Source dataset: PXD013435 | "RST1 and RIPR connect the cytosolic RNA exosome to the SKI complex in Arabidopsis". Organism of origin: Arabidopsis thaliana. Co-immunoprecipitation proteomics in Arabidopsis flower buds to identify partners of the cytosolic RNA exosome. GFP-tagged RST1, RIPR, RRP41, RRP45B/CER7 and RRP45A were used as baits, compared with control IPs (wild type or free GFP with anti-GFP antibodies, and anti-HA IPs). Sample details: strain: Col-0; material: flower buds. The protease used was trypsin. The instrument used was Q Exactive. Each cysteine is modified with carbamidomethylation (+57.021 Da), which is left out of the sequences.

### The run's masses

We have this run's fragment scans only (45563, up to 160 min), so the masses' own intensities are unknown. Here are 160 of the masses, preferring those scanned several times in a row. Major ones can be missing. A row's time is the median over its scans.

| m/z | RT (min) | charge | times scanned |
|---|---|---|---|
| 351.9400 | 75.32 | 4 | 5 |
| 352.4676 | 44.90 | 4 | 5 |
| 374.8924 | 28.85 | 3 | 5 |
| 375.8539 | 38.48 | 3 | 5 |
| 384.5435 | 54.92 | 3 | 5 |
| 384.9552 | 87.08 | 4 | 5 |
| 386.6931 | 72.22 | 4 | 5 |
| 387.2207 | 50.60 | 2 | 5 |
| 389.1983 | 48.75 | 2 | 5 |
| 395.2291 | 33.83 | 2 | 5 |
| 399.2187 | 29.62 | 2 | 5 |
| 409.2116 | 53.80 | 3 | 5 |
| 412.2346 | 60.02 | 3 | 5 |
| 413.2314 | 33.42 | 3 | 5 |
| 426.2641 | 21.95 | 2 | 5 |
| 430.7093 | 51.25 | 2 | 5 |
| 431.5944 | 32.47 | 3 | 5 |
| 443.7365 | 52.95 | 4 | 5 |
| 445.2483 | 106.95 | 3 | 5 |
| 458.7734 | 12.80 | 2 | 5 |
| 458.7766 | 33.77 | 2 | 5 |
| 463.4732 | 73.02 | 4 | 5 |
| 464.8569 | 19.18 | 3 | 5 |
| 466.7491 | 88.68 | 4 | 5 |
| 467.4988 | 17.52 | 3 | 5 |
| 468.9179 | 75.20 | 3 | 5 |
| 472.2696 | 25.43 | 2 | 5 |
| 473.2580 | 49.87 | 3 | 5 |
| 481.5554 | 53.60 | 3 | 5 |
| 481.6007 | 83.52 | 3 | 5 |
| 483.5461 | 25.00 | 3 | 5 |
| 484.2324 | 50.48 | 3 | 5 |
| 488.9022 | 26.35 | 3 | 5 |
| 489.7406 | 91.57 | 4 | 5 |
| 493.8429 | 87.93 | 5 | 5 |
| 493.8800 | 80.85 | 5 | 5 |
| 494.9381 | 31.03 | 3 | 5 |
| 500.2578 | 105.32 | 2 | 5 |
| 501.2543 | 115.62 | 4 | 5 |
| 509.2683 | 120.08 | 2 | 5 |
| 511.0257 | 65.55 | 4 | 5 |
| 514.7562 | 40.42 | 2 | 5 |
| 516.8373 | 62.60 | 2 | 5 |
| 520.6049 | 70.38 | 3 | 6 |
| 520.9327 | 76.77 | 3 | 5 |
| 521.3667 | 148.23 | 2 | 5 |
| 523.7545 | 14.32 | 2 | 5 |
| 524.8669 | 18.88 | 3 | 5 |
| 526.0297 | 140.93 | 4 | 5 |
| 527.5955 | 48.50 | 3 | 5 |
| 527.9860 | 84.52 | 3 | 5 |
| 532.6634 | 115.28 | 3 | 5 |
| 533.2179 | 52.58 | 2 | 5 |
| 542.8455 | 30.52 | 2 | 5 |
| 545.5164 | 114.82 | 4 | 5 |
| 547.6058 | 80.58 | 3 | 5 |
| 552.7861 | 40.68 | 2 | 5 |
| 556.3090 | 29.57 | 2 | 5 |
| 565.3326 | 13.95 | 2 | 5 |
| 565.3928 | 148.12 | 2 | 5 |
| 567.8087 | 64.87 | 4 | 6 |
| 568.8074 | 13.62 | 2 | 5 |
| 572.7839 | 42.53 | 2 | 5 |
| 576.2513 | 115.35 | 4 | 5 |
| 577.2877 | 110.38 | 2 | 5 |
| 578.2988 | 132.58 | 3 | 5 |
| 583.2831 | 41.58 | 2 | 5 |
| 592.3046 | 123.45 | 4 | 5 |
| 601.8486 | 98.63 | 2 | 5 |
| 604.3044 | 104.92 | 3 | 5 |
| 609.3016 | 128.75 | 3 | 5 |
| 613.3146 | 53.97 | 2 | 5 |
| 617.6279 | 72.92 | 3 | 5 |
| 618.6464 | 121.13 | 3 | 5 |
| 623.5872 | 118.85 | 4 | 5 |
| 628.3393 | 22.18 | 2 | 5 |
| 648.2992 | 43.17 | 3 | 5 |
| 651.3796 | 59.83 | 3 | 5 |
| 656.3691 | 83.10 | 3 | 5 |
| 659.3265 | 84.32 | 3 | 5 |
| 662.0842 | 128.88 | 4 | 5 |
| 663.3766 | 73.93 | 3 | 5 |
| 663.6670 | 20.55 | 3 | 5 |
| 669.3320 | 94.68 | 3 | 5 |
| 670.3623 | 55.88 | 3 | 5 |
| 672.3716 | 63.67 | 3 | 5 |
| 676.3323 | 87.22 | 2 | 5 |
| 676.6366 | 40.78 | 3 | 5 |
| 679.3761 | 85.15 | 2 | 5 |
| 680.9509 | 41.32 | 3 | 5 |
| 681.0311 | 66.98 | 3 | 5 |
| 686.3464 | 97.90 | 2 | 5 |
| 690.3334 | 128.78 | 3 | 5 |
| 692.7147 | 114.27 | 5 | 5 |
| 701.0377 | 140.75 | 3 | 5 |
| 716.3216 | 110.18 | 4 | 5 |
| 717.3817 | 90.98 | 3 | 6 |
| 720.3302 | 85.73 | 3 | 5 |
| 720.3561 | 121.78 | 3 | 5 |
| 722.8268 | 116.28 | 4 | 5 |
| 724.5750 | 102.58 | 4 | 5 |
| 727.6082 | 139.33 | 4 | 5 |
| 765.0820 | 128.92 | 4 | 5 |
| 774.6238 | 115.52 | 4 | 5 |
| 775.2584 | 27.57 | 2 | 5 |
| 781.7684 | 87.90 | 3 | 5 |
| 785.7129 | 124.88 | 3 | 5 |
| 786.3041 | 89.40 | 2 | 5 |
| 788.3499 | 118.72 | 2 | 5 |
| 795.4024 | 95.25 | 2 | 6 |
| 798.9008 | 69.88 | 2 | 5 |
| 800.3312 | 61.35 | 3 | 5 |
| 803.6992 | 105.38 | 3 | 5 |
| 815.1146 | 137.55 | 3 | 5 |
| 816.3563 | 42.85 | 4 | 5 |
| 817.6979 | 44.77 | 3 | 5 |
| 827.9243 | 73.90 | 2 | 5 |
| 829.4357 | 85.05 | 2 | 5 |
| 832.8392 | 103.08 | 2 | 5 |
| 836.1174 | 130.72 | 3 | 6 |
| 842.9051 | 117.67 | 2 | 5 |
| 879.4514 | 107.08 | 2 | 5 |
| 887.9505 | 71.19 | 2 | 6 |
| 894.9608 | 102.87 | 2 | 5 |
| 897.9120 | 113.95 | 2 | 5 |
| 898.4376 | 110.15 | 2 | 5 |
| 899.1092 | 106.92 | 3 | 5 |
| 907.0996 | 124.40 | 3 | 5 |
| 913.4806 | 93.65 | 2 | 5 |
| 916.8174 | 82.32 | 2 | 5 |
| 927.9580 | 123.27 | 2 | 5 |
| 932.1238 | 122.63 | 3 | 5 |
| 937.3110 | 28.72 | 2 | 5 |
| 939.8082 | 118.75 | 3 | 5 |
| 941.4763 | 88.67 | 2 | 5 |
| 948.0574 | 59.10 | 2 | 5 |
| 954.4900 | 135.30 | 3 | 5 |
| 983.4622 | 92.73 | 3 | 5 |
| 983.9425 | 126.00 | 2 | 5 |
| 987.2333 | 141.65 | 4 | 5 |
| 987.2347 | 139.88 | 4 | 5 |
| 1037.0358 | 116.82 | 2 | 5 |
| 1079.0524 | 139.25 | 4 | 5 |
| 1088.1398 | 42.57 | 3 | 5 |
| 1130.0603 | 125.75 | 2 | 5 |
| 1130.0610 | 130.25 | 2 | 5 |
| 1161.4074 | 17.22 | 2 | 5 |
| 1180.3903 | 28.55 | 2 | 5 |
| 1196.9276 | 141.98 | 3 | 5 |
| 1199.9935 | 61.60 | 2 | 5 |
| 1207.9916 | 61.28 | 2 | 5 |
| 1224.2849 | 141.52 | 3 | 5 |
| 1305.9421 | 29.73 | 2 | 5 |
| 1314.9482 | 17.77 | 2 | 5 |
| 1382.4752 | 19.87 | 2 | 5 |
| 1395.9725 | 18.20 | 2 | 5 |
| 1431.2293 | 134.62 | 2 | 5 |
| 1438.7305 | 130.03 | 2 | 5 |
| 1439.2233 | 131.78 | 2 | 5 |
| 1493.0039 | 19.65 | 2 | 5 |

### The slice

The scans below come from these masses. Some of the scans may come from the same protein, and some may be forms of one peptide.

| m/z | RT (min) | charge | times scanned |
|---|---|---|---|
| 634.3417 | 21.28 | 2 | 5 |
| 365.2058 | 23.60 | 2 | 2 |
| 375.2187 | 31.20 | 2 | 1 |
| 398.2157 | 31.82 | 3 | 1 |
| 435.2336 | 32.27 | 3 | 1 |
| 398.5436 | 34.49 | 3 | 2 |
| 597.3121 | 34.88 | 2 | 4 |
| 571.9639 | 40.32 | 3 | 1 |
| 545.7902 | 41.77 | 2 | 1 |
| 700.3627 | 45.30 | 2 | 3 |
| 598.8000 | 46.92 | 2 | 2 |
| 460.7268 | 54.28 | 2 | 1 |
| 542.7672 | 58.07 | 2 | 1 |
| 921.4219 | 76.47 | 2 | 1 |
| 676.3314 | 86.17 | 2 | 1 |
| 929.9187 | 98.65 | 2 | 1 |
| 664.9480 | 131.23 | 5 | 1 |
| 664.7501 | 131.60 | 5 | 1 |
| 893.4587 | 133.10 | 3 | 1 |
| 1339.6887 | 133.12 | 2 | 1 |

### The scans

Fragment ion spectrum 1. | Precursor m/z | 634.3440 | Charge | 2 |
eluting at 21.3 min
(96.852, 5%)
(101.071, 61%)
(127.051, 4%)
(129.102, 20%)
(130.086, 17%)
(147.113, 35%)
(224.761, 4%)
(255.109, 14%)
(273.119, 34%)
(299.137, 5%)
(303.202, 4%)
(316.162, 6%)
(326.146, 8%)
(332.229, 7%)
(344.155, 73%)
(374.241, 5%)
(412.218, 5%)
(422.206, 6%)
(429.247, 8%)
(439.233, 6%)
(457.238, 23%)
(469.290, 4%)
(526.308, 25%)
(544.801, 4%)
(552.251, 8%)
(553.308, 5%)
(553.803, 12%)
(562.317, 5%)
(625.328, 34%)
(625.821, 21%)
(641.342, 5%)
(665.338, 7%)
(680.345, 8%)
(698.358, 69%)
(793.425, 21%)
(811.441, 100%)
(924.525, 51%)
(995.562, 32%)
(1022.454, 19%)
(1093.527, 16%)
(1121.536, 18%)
Sequences that fit:
  GSQAILGDGHGKK | 99%
Protein: Myrosinase-binding protein 1 (MBP1, O65187)
Explained peaks:
y1	147.11
y3	332.23
y4	469.29
y5	526.31
y6	641.34
y7	698.36
y8	811.44
y9	924.53
y10	995.56
y11++	562.32
b3	273.12
b4	344.16
b5	457.24
y1-H2O	129.10
y1-NH3	130.09
y7-H2O	680.35
y8-H2O	793.43
y11-NH3++	553.80
b2-H2O	127.05
b3-H2O	255.11
b4-H2O	326.15
b5-H2O	439.23
a4	316.16
a5	429.25
precursor-NH3++	625.82
Q immonium	101.07

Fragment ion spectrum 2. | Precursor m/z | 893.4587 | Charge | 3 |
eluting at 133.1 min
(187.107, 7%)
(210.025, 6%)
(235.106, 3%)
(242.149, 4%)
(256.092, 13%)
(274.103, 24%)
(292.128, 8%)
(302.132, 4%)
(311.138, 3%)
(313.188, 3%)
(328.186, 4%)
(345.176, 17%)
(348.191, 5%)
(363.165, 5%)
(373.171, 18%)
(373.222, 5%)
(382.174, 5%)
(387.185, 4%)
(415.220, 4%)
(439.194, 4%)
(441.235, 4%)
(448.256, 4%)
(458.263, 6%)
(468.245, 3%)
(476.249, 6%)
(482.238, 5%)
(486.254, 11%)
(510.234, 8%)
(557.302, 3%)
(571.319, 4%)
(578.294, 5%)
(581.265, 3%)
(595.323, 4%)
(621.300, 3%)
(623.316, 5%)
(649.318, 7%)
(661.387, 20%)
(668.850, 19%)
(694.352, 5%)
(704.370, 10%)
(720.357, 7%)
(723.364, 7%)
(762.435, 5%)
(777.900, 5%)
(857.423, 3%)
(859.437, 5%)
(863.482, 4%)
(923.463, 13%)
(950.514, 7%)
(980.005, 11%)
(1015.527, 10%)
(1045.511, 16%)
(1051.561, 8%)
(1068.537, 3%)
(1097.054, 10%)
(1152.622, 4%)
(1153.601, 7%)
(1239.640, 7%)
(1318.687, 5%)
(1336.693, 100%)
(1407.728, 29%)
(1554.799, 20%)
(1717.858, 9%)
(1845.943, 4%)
Sequences that fit:
  ASDVLYALGAYFAPSTTSTTPSTTKK | 99%
Protein: Myrosinase-binding protein 1 (MBP1, O65187)
Explained peaks:
y6	661.39
y7	762.44
y8	863.48
y9	950.51
y10	1051.56
y12	1239.64
y13	1336.69
y13++	668.85
y14	1407.73
y14++	704.37
y15	1554.80
y15++	777.90
y16	1717.86
y16++	859.44
y18++	923.46
y19++	980.01
y20++	1015.53
y21++	1097.05
y22++	1153.60
b3	274.10
b4	373.17
b5	486.25
b6	649.32
b7	720.36
y13-H2O	1318.69
b3-H2O	256.09
b5-H2O	468.25
a4	345.18
a5	458.26
internal YA	235.11
internal ALG	242.15
internal GAY	292.13
internal SDV	302.13
internal YF	311.14
internal ALGA	313.19
internal DVL	328.19
internal LYA	348.19
internal AYF	382.17
internal PSTT	387.19
internal SDVL	415.22
internal GAYF	439.19

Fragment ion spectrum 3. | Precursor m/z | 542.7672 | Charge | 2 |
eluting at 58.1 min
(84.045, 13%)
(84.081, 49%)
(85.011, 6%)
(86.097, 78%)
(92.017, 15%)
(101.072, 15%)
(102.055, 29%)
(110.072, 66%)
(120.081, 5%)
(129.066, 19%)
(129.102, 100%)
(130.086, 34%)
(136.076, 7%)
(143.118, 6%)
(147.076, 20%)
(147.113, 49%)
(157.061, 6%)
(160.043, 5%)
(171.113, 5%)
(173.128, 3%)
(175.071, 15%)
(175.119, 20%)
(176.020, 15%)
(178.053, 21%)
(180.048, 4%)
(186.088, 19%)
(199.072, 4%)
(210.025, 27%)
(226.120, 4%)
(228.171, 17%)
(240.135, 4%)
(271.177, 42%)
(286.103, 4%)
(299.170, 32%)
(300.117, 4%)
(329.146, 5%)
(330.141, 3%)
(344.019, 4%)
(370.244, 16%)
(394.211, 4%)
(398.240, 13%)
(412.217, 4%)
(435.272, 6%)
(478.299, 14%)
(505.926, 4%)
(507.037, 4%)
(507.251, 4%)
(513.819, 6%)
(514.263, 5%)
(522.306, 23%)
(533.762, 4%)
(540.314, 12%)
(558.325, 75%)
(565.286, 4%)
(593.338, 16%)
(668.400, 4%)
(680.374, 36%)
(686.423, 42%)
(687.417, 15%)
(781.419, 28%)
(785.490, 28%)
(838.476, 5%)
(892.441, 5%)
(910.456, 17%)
Sequences that fit:
  SSETSASFIR | 99%
Protein: Sulfhydryl oxidase 2 (QSOX2, Q9ZU40) (or a close relative)
Explained peaks:
y1	175.12
y3	435.27
y4	522.31
y5	593.34
y6	680.37
y7	781.42
y8	910.46
b2	175.07
y2-NH3	271.18
y8-H2O	892.44
b2-H2O	157.06
b3-H2O	286.10
a2	147.08
precursor-H2O++	533.76
E-H2O immonium	84.05
L/I immonium	86.10
E immonium	102.06
F immonium	120.08

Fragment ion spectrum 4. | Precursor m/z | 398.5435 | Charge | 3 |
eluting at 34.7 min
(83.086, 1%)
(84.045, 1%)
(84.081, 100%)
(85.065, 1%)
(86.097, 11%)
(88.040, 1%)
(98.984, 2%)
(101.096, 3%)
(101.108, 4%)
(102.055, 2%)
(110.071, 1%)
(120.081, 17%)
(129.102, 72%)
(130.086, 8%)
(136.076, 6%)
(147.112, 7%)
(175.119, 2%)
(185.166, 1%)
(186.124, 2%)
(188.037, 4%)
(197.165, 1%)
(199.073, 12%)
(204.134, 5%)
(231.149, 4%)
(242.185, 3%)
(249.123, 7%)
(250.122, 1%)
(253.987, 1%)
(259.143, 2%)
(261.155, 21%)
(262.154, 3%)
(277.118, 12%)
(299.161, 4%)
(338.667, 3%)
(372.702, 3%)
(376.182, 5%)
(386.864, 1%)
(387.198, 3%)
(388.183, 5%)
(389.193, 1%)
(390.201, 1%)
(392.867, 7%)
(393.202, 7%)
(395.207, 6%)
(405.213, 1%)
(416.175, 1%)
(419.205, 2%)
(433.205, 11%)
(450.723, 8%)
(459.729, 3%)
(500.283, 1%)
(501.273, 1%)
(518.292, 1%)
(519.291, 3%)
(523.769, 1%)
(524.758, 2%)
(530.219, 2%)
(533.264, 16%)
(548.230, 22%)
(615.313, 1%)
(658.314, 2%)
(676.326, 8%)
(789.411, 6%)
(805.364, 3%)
Sequences that fit:
  KFELKDGN[Deamidated]GGK | 99%
Protein: Myrosinase-binding protein 1 (MBP1, O65187)
Explained peaks:
y1	147.11
y2	204.13
y3	261.16
y4	376.18
y5	433.21
y6	548.23
y7	676.33
y7++	338.67
y8	789.41
y8++	395.21
y9++	459.73
y10++	533.26
b3	405.21
b4	518.29
y1-H2O	129.10
y1-NH3	130.09
y2-H2O	186.12
y5-NH3	416.18
y6-H2O	530.22
y7-H2O	658.31
y9-H2O++	450.72
b2-NH3	259.14
b3-H2O	387.20
b3-NH3	388.18
b4-H2O	500.28
b4-NH3	501.27
b6-NH3++	372.70
a1	101.11
precursor-NH3+++	392.87
internal LK	242.19
internal FE-CO	249.12
internal FE	277.12
internal FEL	390.20
E-H2O immonium	84.05
K-NH3 immonium	84.08
L/I immonium	86.10
D immonium	88.04
E immonium	102.06
F immonium	120.08
precursor-NH3+++ isotope	393.20

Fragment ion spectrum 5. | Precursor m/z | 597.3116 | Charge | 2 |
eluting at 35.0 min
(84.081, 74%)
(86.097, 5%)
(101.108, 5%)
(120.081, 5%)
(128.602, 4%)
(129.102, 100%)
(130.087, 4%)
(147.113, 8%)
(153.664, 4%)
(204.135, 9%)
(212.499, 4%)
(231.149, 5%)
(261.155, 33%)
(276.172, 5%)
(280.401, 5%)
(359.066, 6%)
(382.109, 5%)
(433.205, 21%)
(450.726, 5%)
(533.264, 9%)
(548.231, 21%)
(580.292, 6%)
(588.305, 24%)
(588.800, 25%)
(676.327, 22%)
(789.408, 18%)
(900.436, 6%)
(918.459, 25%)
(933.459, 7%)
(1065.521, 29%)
Same neutral mass as scan 4, at another charge and at about the same time. Shared peaks include that scan's y1, y2, y3, y5, y6, y7, y8 and y10++.
Sequences that fit:
  KFELKDGN[Deamidated]GGK | 98%
Protein: Myrosinase-binding protein 1 (MBP1, O65187)
Explained peaks:
y1	147.11
y2	204.14
y3	261.16
y5	433.21
y6	548.23
y7	676.33
y8	789.41
y9	918.46
y10	1065.52
y10++	533.26
b2	276.17
b8	933.46
y1-H2O	129.10
y1-NH3	130.09
y9-H2O	900.44
y9-H2O++	450.73
a1	101.11
precursor-H2O++	588.31
precursor-NH3++	588.80
K-NH3 immonium	84.08
L/I immonium	86.10
F immonium	120.08

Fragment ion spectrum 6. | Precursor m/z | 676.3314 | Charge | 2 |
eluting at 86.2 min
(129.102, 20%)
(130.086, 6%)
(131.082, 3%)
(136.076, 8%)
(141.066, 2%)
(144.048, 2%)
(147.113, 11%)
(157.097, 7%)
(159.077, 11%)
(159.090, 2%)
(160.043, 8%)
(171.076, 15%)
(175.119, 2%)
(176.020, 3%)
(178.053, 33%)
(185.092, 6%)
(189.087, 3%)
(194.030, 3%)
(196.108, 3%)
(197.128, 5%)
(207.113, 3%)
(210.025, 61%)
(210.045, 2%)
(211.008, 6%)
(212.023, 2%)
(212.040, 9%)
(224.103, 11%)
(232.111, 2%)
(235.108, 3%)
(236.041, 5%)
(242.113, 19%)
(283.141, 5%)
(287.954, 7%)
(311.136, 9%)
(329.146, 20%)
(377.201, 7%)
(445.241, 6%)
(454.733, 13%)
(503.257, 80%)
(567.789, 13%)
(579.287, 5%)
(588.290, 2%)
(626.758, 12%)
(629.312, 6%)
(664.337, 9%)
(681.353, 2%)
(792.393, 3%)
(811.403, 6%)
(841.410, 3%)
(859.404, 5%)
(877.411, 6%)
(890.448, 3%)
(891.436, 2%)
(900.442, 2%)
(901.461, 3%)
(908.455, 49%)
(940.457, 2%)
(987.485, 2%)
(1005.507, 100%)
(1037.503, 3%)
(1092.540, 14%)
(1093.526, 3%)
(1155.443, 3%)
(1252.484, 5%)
Sequences that fit:
  GTTSPPFGMVTEK | 99%
Protein: Myrosinase-binding protein 1 (MBP1, O65187)
Explained peaks:
y1	147.11
y3	377.20
y6	664.34
y7	811.40
y8	908.46
y8++	454.73
y9	1005.51
y9++	503.26
y10	1092.54
b2	159.08
y1-H2O	129.10
y1-NH3	130.09
y8-H2O	890.45
y8-NH3	891.44
y11-H2O++	588.29
b2-H2O	141.07
b3-H2O	242.11
b4-H2O	329.15
a2	131.08
internal SP-CO	157.10
internal TS-H2O	171.08
internal SP	185.09
internal TS	189.09
internal PPFGMV	629.31

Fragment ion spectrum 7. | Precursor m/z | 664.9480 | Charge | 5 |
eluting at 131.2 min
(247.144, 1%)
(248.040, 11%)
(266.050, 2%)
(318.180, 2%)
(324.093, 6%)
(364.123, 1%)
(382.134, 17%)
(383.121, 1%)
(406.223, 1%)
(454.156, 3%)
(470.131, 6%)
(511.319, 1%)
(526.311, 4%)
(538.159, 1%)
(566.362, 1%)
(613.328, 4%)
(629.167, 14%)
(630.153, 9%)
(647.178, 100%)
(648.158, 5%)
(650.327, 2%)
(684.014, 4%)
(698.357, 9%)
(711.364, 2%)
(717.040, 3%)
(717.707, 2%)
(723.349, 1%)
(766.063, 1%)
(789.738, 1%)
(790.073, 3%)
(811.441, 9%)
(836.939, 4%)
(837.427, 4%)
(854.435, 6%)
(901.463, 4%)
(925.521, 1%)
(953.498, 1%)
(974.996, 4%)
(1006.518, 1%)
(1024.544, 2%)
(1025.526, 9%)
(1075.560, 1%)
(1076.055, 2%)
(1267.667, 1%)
Sequences that fit:
  ILVGQGNDGVAFVTFEYNKGSQAILGDGHGKK picked at isotope +1 | 90%
Protein: Myrosinase-binding protein 1 (MBP1, O65187)
Explained peaks:
y5	526.31
y7	698.36
y8	811.44
y8++	406.22
y13	1267.67
y16++	836.94
y17++	901.46
y18++	975.00
y18+++	650.33
y19++	1025.53
y19+++	684.01
y20+++	717.04
y21+++	766.06
y22+++	789.74
b5	511.32
b9	854.44
b10	953.50
b11	1024.54
b11-H2O	1006.52
internal VAF	318.18
y22+++ isotope	790.07

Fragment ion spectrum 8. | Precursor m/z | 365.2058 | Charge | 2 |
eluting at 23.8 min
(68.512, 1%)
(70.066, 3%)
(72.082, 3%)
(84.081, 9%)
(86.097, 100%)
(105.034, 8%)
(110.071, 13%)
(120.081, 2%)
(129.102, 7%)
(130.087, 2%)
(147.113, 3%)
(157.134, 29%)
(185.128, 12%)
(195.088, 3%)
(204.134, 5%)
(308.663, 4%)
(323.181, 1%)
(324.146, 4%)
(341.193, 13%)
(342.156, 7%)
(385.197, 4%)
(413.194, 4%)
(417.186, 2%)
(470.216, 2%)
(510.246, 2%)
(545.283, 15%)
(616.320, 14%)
Sequences that fit:
  LAGFHGK | 99%
Protein: Myrosinase-binding protein 1 (MBP1, O65187) (or a close relative)
Explained peaks:
y1	147.11
y2	204.13
y3	341.19
y5	545.28
y6	616.32
y6++	308.66
b2	185.13
y1-H2O	129.10
y1-NH3	130.09
y3-H2O	323.18
a2	157.13
internal HG	195.09
internal GFH	342.16
internal AGFH	413.19
K-NH3 immonium	84.08
L/I immonium	86.10
H immonium	110.07
F immonium	120.08

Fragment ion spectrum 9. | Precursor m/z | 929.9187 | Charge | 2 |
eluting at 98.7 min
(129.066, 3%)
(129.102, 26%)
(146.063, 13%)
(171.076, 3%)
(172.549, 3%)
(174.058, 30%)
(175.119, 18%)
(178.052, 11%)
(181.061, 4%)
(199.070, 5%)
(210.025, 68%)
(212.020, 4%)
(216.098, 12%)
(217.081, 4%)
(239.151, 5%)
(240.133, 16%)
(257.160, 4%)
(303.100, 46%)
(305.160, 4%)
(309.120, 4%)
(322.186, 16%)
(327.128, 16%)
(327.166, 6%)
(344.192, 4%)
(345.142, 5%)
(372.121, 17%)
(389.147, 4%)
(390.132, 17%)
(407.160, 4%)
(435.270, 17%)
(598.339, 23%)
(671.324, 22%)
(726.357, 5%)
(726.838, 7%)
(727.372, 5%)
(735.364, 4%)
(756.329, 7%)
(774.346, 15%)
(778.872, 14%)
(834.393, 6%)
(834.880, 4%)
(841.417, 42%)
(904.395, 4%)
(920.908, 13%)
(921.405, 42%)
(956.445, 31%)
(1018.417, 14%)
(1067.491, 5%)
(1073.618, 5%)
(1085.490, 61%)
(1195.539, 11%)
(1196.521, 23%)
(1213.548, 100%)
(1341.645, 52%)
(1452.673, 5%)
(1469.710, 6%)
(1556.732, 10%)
Sequences that fit:
  [Acetyl]-MESQKQEDNEYIFR | 99%
Protein: 4-coumarate--CoA ligase-like 1 (4CLL1, Q9LQ12)
Explained peaks:
y1	175.12
y2	322.19
y3	435.27
y4	598.34
y5	727.37
y6	841.42
y7	956.45
y8	1085.49
y9	1213.55
y10	1341.65
y10++	671.32
y11	1469.71
y11++	735.36
y12	1556.73
y12++	778.87
b1	174.06
b2	303.10
b3	390.13
b6	774.35
b8	1018.42
y2-NH3	305.16
y8-H2O	1067.49
y9-H2O	1195.54
y9-NH3	1196.52
y11-NH3	1452.67
y11-H2O++	726.36
y11-NH3++	726.84
y13-H2O++	834.39
y13-NH3++	834.88
b3-H2O	372.12
b6-H2O	756.33
a1	146.06
precursor-H2O++	920.91
precursor-NH3++	921.41
internal ES-H2O	199.07
internal SQ	216.10
internal ES	217.08
internal QK	257.16
internal ESQ-H2O	327.13
internal SQK	344.19
internal ESQ	345.14

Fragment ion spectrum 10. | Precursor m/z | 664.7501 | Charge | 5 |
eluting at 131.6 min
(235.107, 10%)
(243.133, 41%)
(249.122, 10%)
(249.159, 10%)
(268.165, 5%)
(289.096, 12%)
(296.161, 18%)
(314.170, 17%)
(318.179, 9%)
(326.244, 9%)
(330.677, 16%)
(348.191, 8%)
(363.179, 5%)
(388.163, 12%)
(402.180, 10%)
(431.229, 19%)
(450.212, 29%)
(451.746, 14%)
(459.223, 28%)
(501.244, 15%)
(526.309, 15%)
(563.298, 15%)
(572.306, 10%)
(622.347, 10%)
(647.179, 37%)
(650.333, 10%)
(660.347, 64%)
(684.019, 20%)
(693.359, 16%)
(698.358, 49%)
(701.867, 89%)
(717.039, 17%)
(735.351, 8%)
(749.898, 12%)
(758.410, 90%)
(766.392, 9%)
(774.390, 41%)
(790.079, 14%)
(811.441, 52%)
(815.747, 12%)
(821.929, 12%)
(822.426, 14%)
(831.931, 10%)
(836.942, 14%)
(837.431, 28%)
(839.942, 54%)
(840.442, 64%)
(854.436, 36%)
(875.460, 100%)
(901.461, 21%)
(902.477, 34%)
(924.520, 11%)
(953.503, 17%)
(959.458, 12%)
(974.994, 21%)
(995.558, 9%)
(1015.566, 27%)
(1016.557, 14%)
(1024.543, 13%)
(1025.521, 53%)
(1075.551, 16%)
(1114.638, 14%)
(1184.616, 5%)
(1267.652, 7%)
Against scan 1, the neutral mass is about 2052.04 Da heavier. The peaks in common include scan 1's y5, y7, y8, y9 and y10.
Sequences that fit:
  ILVGQGNDGVAFVTFEYNKGSQAILGDGHGKK | 90%
Protein: Myrosinase-binding protein 1 (MBP1, O65187)
Explained peaks:
y5	526.31
y7	698.36
y8	811.44
y9	924.52
y10	995.56
y16++	836.94
y17++	901.46
y18++	974.99
y18+++	650.33
y19++	1025.52
y19+++	684.02
y20+++	717.04
b3	326.24
b9	854.44
b10	953.50
b11	1024.54
internal VAF	318.18
internal FVT	348.19

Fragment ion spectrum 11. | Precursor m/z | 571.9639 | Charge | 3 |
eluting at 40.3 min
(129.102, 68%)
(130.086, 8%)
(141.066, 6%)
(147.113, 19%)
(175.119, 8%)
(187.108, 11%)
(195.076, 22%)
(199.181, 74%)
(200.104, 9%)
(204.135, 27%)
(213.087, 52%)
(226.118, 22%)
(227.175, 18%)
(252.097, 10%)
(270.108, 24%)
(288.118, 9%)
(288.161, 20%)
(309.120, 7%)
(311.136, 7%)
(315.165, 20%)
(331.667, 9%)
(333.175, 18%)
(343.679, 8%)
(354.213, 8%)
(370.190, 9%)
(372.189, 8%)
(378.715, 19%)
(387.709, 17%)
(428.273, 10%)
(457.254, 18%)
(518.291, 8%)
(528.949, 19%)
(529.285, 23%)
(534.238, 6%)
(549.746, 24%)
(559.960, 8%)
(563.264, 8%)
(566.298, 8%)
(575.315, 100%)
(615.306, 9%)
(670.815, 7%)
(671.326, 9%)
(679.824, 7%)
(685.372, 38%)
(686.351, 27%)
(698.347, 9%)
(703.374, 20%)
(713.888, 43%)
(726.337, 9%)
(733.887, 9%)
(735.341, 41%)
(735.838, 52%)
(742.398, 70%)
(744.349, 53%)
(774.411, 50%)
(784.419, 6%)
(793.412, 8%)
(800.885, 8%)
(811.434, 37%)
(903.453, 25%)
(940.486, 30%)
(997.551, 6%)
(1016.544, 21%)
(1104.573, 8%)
Sequences that fit:
  [Acetyl]-STGGPQKLEAQGGKEGK | 99%
Protein: Myrosinase-binding protein 1 (MBP1, O65187)
Explained peaks:
y1	147.11
y2	204.14
y3	333.18
y5	518.29
y6	575.32
y6++	288.16
y7	703.37
y8	774.41
y8++	387.71
y9	903.45
y10	1016.54
y13++	685.37
y14++	713.89
y15++	742.40
y16+++	528.95
b3	288.12
b7	698.35
b8	811.43
y1-H2O	129.10
y1-NH3	130.09
y2-NH3	187.11
y3-H2O	315.17
y7-NH3	686.35
y7-NH3++	343.68
y15-NH3++	733.89
b2-H2O	213.09
b3-H2O	270.11
internal AQ	200.10
internal PQ	226.12
internal PQK	354.21
internal GGKE	372.19
y16+++ isotope	529.29

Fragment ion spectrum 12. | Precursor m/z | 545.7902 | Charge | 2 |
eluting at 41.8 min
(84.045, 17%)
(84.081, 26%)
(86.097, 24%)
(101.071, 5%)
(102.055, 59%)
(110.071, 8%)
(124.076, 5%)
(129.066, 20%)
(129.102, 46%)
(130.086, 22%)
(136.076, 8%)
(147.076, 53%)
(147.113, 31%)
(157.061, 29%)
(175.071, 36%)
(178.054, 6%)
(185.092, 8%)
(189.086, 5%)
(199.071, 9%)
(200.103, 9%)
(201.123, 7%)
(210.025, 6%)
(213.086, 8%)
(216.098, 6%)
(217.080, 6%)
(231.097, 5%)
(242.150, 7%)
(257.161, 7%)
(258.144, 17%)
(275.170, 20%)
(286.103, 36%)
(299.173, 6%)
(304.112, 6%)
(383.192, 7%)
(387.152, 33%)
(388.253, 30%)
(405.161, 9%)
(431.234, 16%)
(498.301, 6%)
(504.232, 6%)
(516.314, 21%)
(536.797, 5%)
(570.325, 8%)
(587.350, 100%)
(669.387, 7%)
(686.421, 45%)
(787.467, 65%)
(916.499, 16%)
Sequences that fit:
  SSETVAQLQK | 99%
Protein: Protein IQ-DOMAIN 29 (IQD29, A0A1P8B0B7)
Explained peaks:
y1	147.11
y2	275.17
y3	388.25
y4	516.31
y5	587.35
y6	686.42
y7	787.47
y8	916.50
b2	175.07
b3	304.11
b4	405.16
b5	504.23
y1-H2O	129.10
y1-NH3	130.09
y2-H2O	257.16
y2-NH3	258.14
y4-H2O	498.30
y5-NH3	570.33
y6-NH3	669.39
b2-H2O	157.06
b3-H2O	286.10
b4-H2O	387.15
a2	147.08
internal SE-CO	189.09
internal SE-H2O	199.07
internal AQ	200.10
internal TV	201.12
internal ET-H2O	213.09
internal SE	217.08
internal ET	231.10
internal QL	242.15
internal VAQ	299.17
E-H2O immonium	84.05
K-NH3 immonium	84.08
L/I immonium	86.10
Q immonium	101.07
E immonium	102.06

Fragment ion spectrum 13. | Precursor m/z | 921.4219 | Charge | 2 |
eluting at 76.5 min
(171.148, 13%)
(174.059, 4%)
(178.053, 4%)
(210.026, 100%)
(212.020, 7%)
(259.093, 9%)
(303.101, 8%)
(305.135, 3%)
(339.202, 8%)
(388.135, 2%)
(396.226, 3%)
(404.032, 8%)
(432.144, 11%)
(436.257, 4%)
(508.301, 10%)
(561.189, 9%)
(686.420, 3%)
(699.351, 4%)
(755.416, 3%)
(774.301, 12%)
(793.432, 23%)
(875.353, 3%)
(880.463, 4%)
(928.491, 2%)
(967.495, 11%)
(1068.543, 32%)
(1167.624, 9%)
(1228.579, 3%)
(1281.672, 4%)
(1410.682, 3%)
Sequences that fit:
  [Acetyl]-MEEENVTSSPSTPVHR | 99%
Protein: Phosphatidate cytidylyltransferase 1 (CDS1, O04928)
Explained peaks:
y4	508.30
y7	793.43
y8	880.46
y9	967.50
y10	1068.54
y11	1167.62
y12	1281.67
y13	1410.68
b1	174.06
b2	303.10
b3	432.14
b4	561.19
b6	774.30
b7	875.35
internal EE	259.09
internal EEE	388.14

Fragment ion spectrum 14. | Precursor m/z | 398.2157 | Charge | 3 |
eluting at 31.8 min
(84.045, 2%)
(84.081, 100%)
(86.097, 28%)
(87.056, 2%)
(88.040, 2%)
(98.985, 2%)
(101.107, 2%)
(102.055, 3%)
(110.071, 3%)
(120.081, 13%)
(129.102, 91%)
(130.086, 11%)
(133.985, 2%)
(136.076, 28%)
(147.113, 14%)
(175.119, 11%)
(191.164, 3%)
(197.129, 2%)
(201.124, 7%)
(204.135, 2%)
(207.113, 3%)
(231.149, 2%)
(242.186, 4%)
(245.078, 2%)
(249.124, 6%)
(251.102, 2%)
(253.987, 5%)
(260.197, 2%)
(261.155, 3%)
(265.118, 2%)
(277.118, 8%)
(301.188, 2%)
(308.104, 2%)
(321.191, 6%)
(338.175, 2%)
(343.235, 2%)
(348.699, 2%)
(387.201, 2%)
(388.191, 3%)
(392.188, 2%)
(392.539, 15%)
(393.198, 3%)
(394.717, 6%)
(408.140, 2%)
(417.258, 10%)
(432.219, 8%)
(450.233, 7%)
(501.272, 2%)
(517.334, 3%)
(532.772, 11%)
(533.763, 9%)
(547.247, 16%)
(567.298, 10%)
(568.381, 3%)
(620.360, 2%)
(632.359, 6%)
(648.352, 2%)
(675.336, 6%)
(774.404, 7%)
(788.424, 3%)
Compared with scan 5, the neutral mass is about 0.98 Da lighter. Recurring here: scan 5's y1, y2 and y3. Shifted by that mass, divided by the ion's charge: that scan's y5 to 432.22, y6 to 547.25, y7 to 675.34, y8 to 788.42, y10++ to 532.77.
Sequences that fit:
  KFELKDGNGGK | 99%
Protein: Myrosinase-binding protein 1 (MBP1, O65187)
Explained peaks:
y1	147.11
y2	204.14
y3	261.16
y5	432.22
y6	547.25
y7	675.34
y7++	338.18
y8	788.42
y8++	394.72
y10++	532.77
y1-H2O	129.10
y1-NH3	130.09
y6-H2O++	265.12
y9-H2O++	450.23
b3-H2O	387.20
b3-NH3	388.19
b4-NH3	501.27
a1	101.11
precursor-NH3+++	392.54
E-H2O immonium	84.05
K-NH3 immonium	84.08
L/I immonium	86.10
N immonium	87.06
D immonium	88.04
E immonium	102.06
F immonium	120.08

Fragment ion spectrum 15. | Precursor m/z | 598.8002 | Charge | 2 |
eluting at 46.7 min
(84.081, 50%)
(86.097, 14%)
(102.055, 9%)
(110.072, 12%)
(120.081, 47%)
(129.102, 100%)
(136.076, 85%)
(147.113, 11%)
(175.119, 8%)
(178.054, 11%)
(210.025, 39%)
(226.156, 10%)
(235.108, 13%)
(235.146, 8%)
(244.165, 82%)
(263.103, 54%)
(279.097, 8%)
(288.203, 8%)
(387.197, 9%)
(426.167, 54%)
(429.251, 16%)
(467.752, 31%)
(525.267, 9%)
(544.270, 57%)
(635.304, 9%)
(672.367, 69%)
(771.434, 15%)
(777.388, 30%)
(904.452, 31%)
Sequences that fit:
  FDYVKN[Deamidated]GQPK | 98%
Protein: Myrosinase-binding protein 1 (MBP1, O65187) (or a close relative)
Explained peaks:
y1	147.11
y2	244.17
y4	429.25
y5	544.27
y6	672.37
y7	771.43
y8++	467.75
y9++	525.27
b2	263.10
b3	426.17
y1-H2O	129.10
y2-H2O	226.16
a2	235.11
internal DY	279.10
K-NH3 immonium	84.08
F immonium	120.08
Y immonium	136.08

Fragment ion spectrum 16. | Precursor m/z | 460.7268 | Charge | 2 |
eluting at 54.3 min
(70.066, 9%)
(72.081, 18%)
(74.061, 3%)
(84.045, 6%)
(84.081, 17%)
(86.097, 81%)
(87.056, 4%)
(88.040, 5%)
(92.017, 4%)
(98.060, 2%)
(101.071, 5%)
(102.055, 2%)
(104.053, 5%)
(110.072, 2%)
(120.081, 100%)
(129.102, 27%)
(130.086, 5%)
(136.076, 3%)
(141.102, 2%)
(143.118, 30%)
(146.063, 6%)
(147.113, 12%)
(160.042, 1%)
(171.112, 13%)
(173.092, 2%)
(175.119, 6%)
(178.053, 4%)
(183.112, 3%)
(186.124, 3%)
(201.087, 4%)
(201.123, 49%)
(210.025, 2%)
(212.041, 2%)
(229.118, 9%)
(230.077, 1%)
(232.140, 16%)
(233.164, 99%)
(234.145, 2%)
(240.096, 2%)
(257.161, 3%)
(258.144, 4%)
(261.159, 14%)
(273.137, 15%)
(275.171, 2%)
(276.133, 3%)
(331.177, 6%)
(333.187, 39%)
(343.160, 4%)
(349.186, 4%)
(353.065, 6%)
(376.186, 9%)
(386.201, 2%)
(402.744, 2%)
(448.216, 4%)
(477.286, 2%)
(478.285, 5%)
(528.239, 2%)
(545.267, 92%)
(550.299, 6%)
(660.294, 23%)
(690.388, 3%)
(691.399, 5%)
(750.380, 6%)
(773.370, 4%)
Sequences that fit:
  FIDPDTGR | 99%
Protein: 4-coumarate--CoA ligase-like 1 (4CLL1, Q9LQ12)
Explained peaks:
y1	175.12
y2	232.14
y3	333.19
y4	448.22
y5	545.27
y5++	273.14
y6	660.29
b2	261.16
b3	376.19
y5-NH3	528.24
a2	233.16
internal ID-CO	201.12
internal ID	229.12
P immonium	70.07
T immonium	74.06
L/I immonium	86.10
D immonium	88.04
F immonium	120.08

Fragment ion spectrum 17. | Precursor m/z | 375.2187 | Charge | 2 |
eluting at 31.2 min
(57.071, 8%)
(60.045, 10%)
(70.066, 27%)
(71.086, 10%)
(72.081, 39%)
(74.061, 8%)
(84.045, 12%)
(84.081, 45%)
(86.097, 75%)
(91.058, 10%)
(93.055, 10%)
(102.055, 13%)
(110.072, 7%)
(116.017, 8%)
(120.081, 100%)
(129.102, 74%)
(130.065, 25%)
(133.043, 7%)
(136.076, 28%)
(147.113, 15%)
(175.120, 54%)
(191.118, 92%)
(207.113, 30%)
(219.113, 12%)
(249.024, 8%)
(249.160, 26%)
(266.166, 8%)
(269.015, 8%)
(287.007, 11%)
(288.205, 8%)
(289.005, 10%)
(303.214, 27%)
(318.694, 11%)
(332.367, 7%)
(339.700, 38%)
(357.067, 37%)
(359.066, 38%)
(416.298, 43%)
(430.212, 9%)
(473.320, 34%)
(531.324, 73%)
Sequences that fit: unidentified

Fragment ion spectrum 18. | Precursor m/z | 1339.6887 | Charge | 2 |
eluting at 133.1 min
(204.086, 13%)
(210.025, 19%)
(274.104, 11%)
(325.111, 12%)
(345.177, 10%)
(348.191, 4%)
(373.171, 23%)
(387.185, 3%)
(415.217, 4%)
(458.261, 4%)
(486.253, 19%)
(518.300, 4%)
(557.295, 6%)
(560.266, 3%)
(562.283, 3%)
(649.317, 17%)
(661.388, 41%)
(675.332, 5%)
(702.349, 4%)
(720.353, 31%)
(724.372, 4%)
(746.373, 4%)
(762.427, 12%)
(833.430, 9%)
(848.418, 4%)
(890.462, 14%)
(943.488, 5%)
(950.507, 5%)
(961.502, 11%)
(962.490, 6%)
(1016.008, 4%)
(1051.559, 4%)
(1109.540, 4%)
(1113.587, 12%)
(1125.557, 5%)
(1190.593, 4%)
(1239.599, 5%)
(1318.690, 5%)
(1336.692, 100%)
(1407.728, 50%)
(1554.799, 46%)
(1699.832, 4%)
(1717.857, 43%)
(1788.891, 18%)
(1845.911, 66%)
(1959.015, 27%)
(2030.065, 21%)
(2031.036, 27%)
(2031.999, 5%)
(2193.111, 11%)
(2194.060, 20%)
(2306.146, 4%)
The same neutral mass as scan 2, in a different charge state and at about the same time. Shared peaks include that scan's y6, y7, y9, y10, y13, y14, y15 and y16.
Sequences that fit:
  ASDVLYALGAYFAPSTTSTTPSTTKK | 99%
Protein: Myrosinase-binding protein 1 (MBP1, O65187)
Explained peaks:
y6	661.39
y7	762.43
y9	950.51
y10	1051.56
y13	1336.69
y14	1407.73
y15	1554.80
y16	1717.86
y17	1788.89
y18	1845.91
y19	1959.02
y20	2030.07
y21	2193.11
y22	2306.15
b3	274.10
b4	373.17
b5	486.25
b6	649.32
b7	720.35
b8	833.43
b9	890.46
b10	961.50
y13-H2O	1318.69
y16-H2O	1699.83
b7-H2O	702.35
b10-H2O	943.49
a4	345.18
a5	458.26
internal LYA	348.19
internal PSTT	387.19
internal SDVL	415.22

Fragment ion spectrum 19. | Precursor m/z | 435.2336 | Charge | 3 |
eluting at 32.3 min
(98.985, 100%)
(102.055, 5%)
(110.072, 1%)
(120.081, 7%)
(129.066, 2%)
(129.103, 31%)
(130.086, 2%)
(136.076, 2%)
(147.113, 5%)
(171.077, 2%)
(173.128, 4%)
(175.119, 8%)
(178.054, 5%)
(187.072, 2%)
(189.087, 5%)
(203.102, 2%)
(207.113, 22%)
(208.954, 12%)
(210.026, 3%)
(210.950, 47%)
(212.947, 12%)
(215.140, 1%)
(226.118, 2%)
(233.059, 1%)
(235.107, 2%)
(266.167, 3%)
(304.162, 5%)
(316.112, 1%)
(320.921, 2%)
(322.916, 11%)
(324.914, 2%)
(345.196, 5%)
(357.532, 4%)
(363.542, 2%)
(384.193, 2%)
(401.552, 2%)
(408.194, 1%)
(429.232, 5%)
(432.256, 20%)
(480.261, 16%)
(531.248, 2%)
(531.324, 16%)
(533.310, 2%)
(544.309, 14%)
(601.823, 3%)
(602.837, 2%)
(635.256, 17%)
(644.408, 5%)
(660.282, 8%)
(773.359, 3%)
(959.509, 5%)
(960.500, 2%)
Sequences that fit:
  TDKGEEIVKER | 99%
Protein: Dolichyl-diphosphooligosaccharide--protein glycosyltransferase subunit STT3A (STT3A, Q93ZY3)
Explained peaks:
y1	175.12
y2	304.16
y3	432.26
y4	531.32
y4++	266.17
y5	644.41
y8	959.51
y8++	480.26
y9++	544.31
y10++	601.82
y10+++	401.55
b6	660.28
b7	773.36
b4-H2O	384.19
a2	189.09
precursor-H2O+++	429.23
internal GEE	316.11
E immonium	102.06

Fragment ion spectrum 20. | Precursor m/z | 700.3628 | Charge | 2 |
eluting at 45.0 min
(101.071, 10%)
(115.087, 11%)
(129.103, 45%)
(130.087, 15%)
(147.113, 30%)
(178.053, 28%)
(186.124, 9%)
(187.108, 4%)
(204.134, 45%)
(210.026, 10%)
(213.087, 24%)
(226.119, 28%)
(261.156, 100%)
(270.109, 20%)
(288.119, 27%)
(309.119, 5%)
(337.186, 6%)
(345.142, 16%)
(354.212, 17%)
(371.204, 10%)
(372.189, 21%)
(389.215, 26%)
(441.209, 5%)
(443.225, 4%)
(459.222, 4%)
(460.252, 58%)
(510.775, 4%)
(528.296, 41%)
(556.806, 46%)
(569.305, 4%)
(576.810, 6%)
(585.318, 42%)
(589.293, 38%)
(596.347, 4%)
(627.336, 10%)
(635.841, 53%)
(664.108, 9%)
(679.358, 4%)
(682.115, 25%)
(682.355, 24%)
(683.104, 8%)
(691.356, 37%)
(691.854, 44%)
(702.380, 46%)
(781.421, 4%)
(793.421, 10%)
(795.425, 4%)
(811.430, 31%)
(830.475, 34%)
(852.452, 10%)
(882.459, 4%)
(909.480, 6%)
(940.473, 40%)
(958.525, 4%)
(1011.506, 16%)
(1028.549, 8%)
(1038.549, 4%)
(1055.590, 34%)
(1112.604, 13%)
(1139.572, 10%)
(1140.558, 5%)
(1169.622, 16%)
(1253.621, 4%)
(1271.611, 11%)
Compared with scan 11, the neutral mass is about 314.16 Da lighter. Shared peaks include that scan's b3, b8, y1 and y2. Shifted by that mass: scan 11's y6 to 261.16 (y3 here), y7 to 389.22 (y4 here), y8 to 460.25 (y5 here), y9 to 589.29 (y6 here), y10 to 702.38 (y7 here).
Sequences that fit:
  [Acetyl]-STGGPQKLEAQGGK | 99%
Protein: Myrosinase-binding protein 1 (MBP1, O65187)
Explained peaks:
y1	147.11
y2	204.13
y3	261.16
y4	389.22
y5	460.25
y6	589.29
y7	702.38
y8	830.48
y9	958.53
y10	1055.59
y10++	528.30
y11	1112.60
y11++	556.81
y12	1169.62
y12++	585.32
y13++	635.84
b3	288.12
b4	345.14
b8	811.43
b9	940.47
b10	1011.51
b11	1139.57
b13	1253.62
y1-H2O	129.10
y1-NH3	130.09
y2-H2O	186.12
y2-NH3	187.11
y4-H2O	371.20
y4-NH3	372.19
y5-NH3	443.23
y10-NH3	1038.55
y12-NH3++	576.81
b2-H2O	213.09
b3-H2O	270.11
b8-H2O	793.42
precursor-H2O++	691.36
precursor-NH3++	691.85
internal PQ	226.12
internal PQK	354.21
Q immonium	101.07

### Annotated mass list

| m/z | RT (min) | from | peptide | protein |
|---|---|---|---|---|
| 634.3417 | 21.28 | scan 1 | GSQAILGDGHGKK | MBP1 |
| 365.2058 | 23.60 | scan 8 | LAGFHGK | MBP1 (or a close relative) |
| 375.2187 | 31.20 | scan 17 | unassigned | - |
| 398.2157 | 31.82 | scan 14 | KFELKDGNGGK | MBP1 |
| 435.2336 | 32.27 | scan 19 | TDKGEEIVKER | STT3A |
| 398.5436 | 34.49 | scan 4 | KFELKDGN[Deamidated]GGK | MBP1 |
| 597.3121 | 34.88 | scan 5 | KFELKDGN[Deamidated]GGK | MBP1 |
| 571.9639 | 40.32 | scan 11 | [Acetyl]-STGGPQKLEAQGGKEGK | MBP1 |
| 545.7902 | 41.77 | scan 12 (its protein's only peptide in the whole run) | SSETVAQLQK | IQD29 (rests on one peptide) |
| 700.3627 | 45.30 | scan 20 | [Acetyl]-STGGPQKLEAQGGK | MBP1 |
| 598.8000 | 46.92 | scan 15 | FDYVKN[Deamidated]GQPK | MBP1 (or a close relative) |
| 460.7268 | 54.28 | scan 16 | FIDPDTGR | 4CLL1 |
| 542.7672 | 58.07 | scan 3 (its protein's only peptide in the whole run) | SSETSASFIR | QSOX2 (or a close relative) (rests on one peptide) |
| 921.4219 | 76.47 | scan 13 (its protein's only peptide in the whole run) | [Acetyl]-MEEENVTSSPSTPVHR | CDS1 (rests on one peptide) |
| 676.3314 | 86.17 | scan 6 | GTTSPPFGMVTEK | MBP1 |
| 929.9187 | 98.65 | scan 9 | [Acetyl]-MESQKQEDNEYIFR | 4CLL1 |
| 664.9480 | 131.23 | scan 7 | ILVGQGNDGVAFVTFEYNKGSQAILGDGHGKK picked at isotope +1 | MBP1 |
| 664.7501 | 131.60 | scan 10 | ILVGQGNDGVAFVTFEYNKGSQAILGDGHGKK | MBP1 |
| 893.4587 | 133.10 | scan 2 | ASDVLYALGAYFAPSTTSTTPSTTKK | MBP1 |
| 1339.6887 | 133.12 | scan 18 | ASDVLYALGAYFAPSTTSTTPSTTKK | MBP1 |

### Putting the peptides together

- Scans 1, 2, 4, 5, 6, 7, 8, 10, 11, 14, 15, 18 and 20: 9 peptides of Myrosinase-binding protein 1 (MBP1, O65187). These scans cover residues 2-18, 46-55, 256-312 and 335-366 of its 462 residues. 2 of the peptides could also come from a close relative.
- Scans 9 and 16: 2 peptides of 4-coumarate--CoA ligase-like 1 (4CLL1, Q9LQ12). These scans cover residues 1-14 and 371-378 of its 542 residues.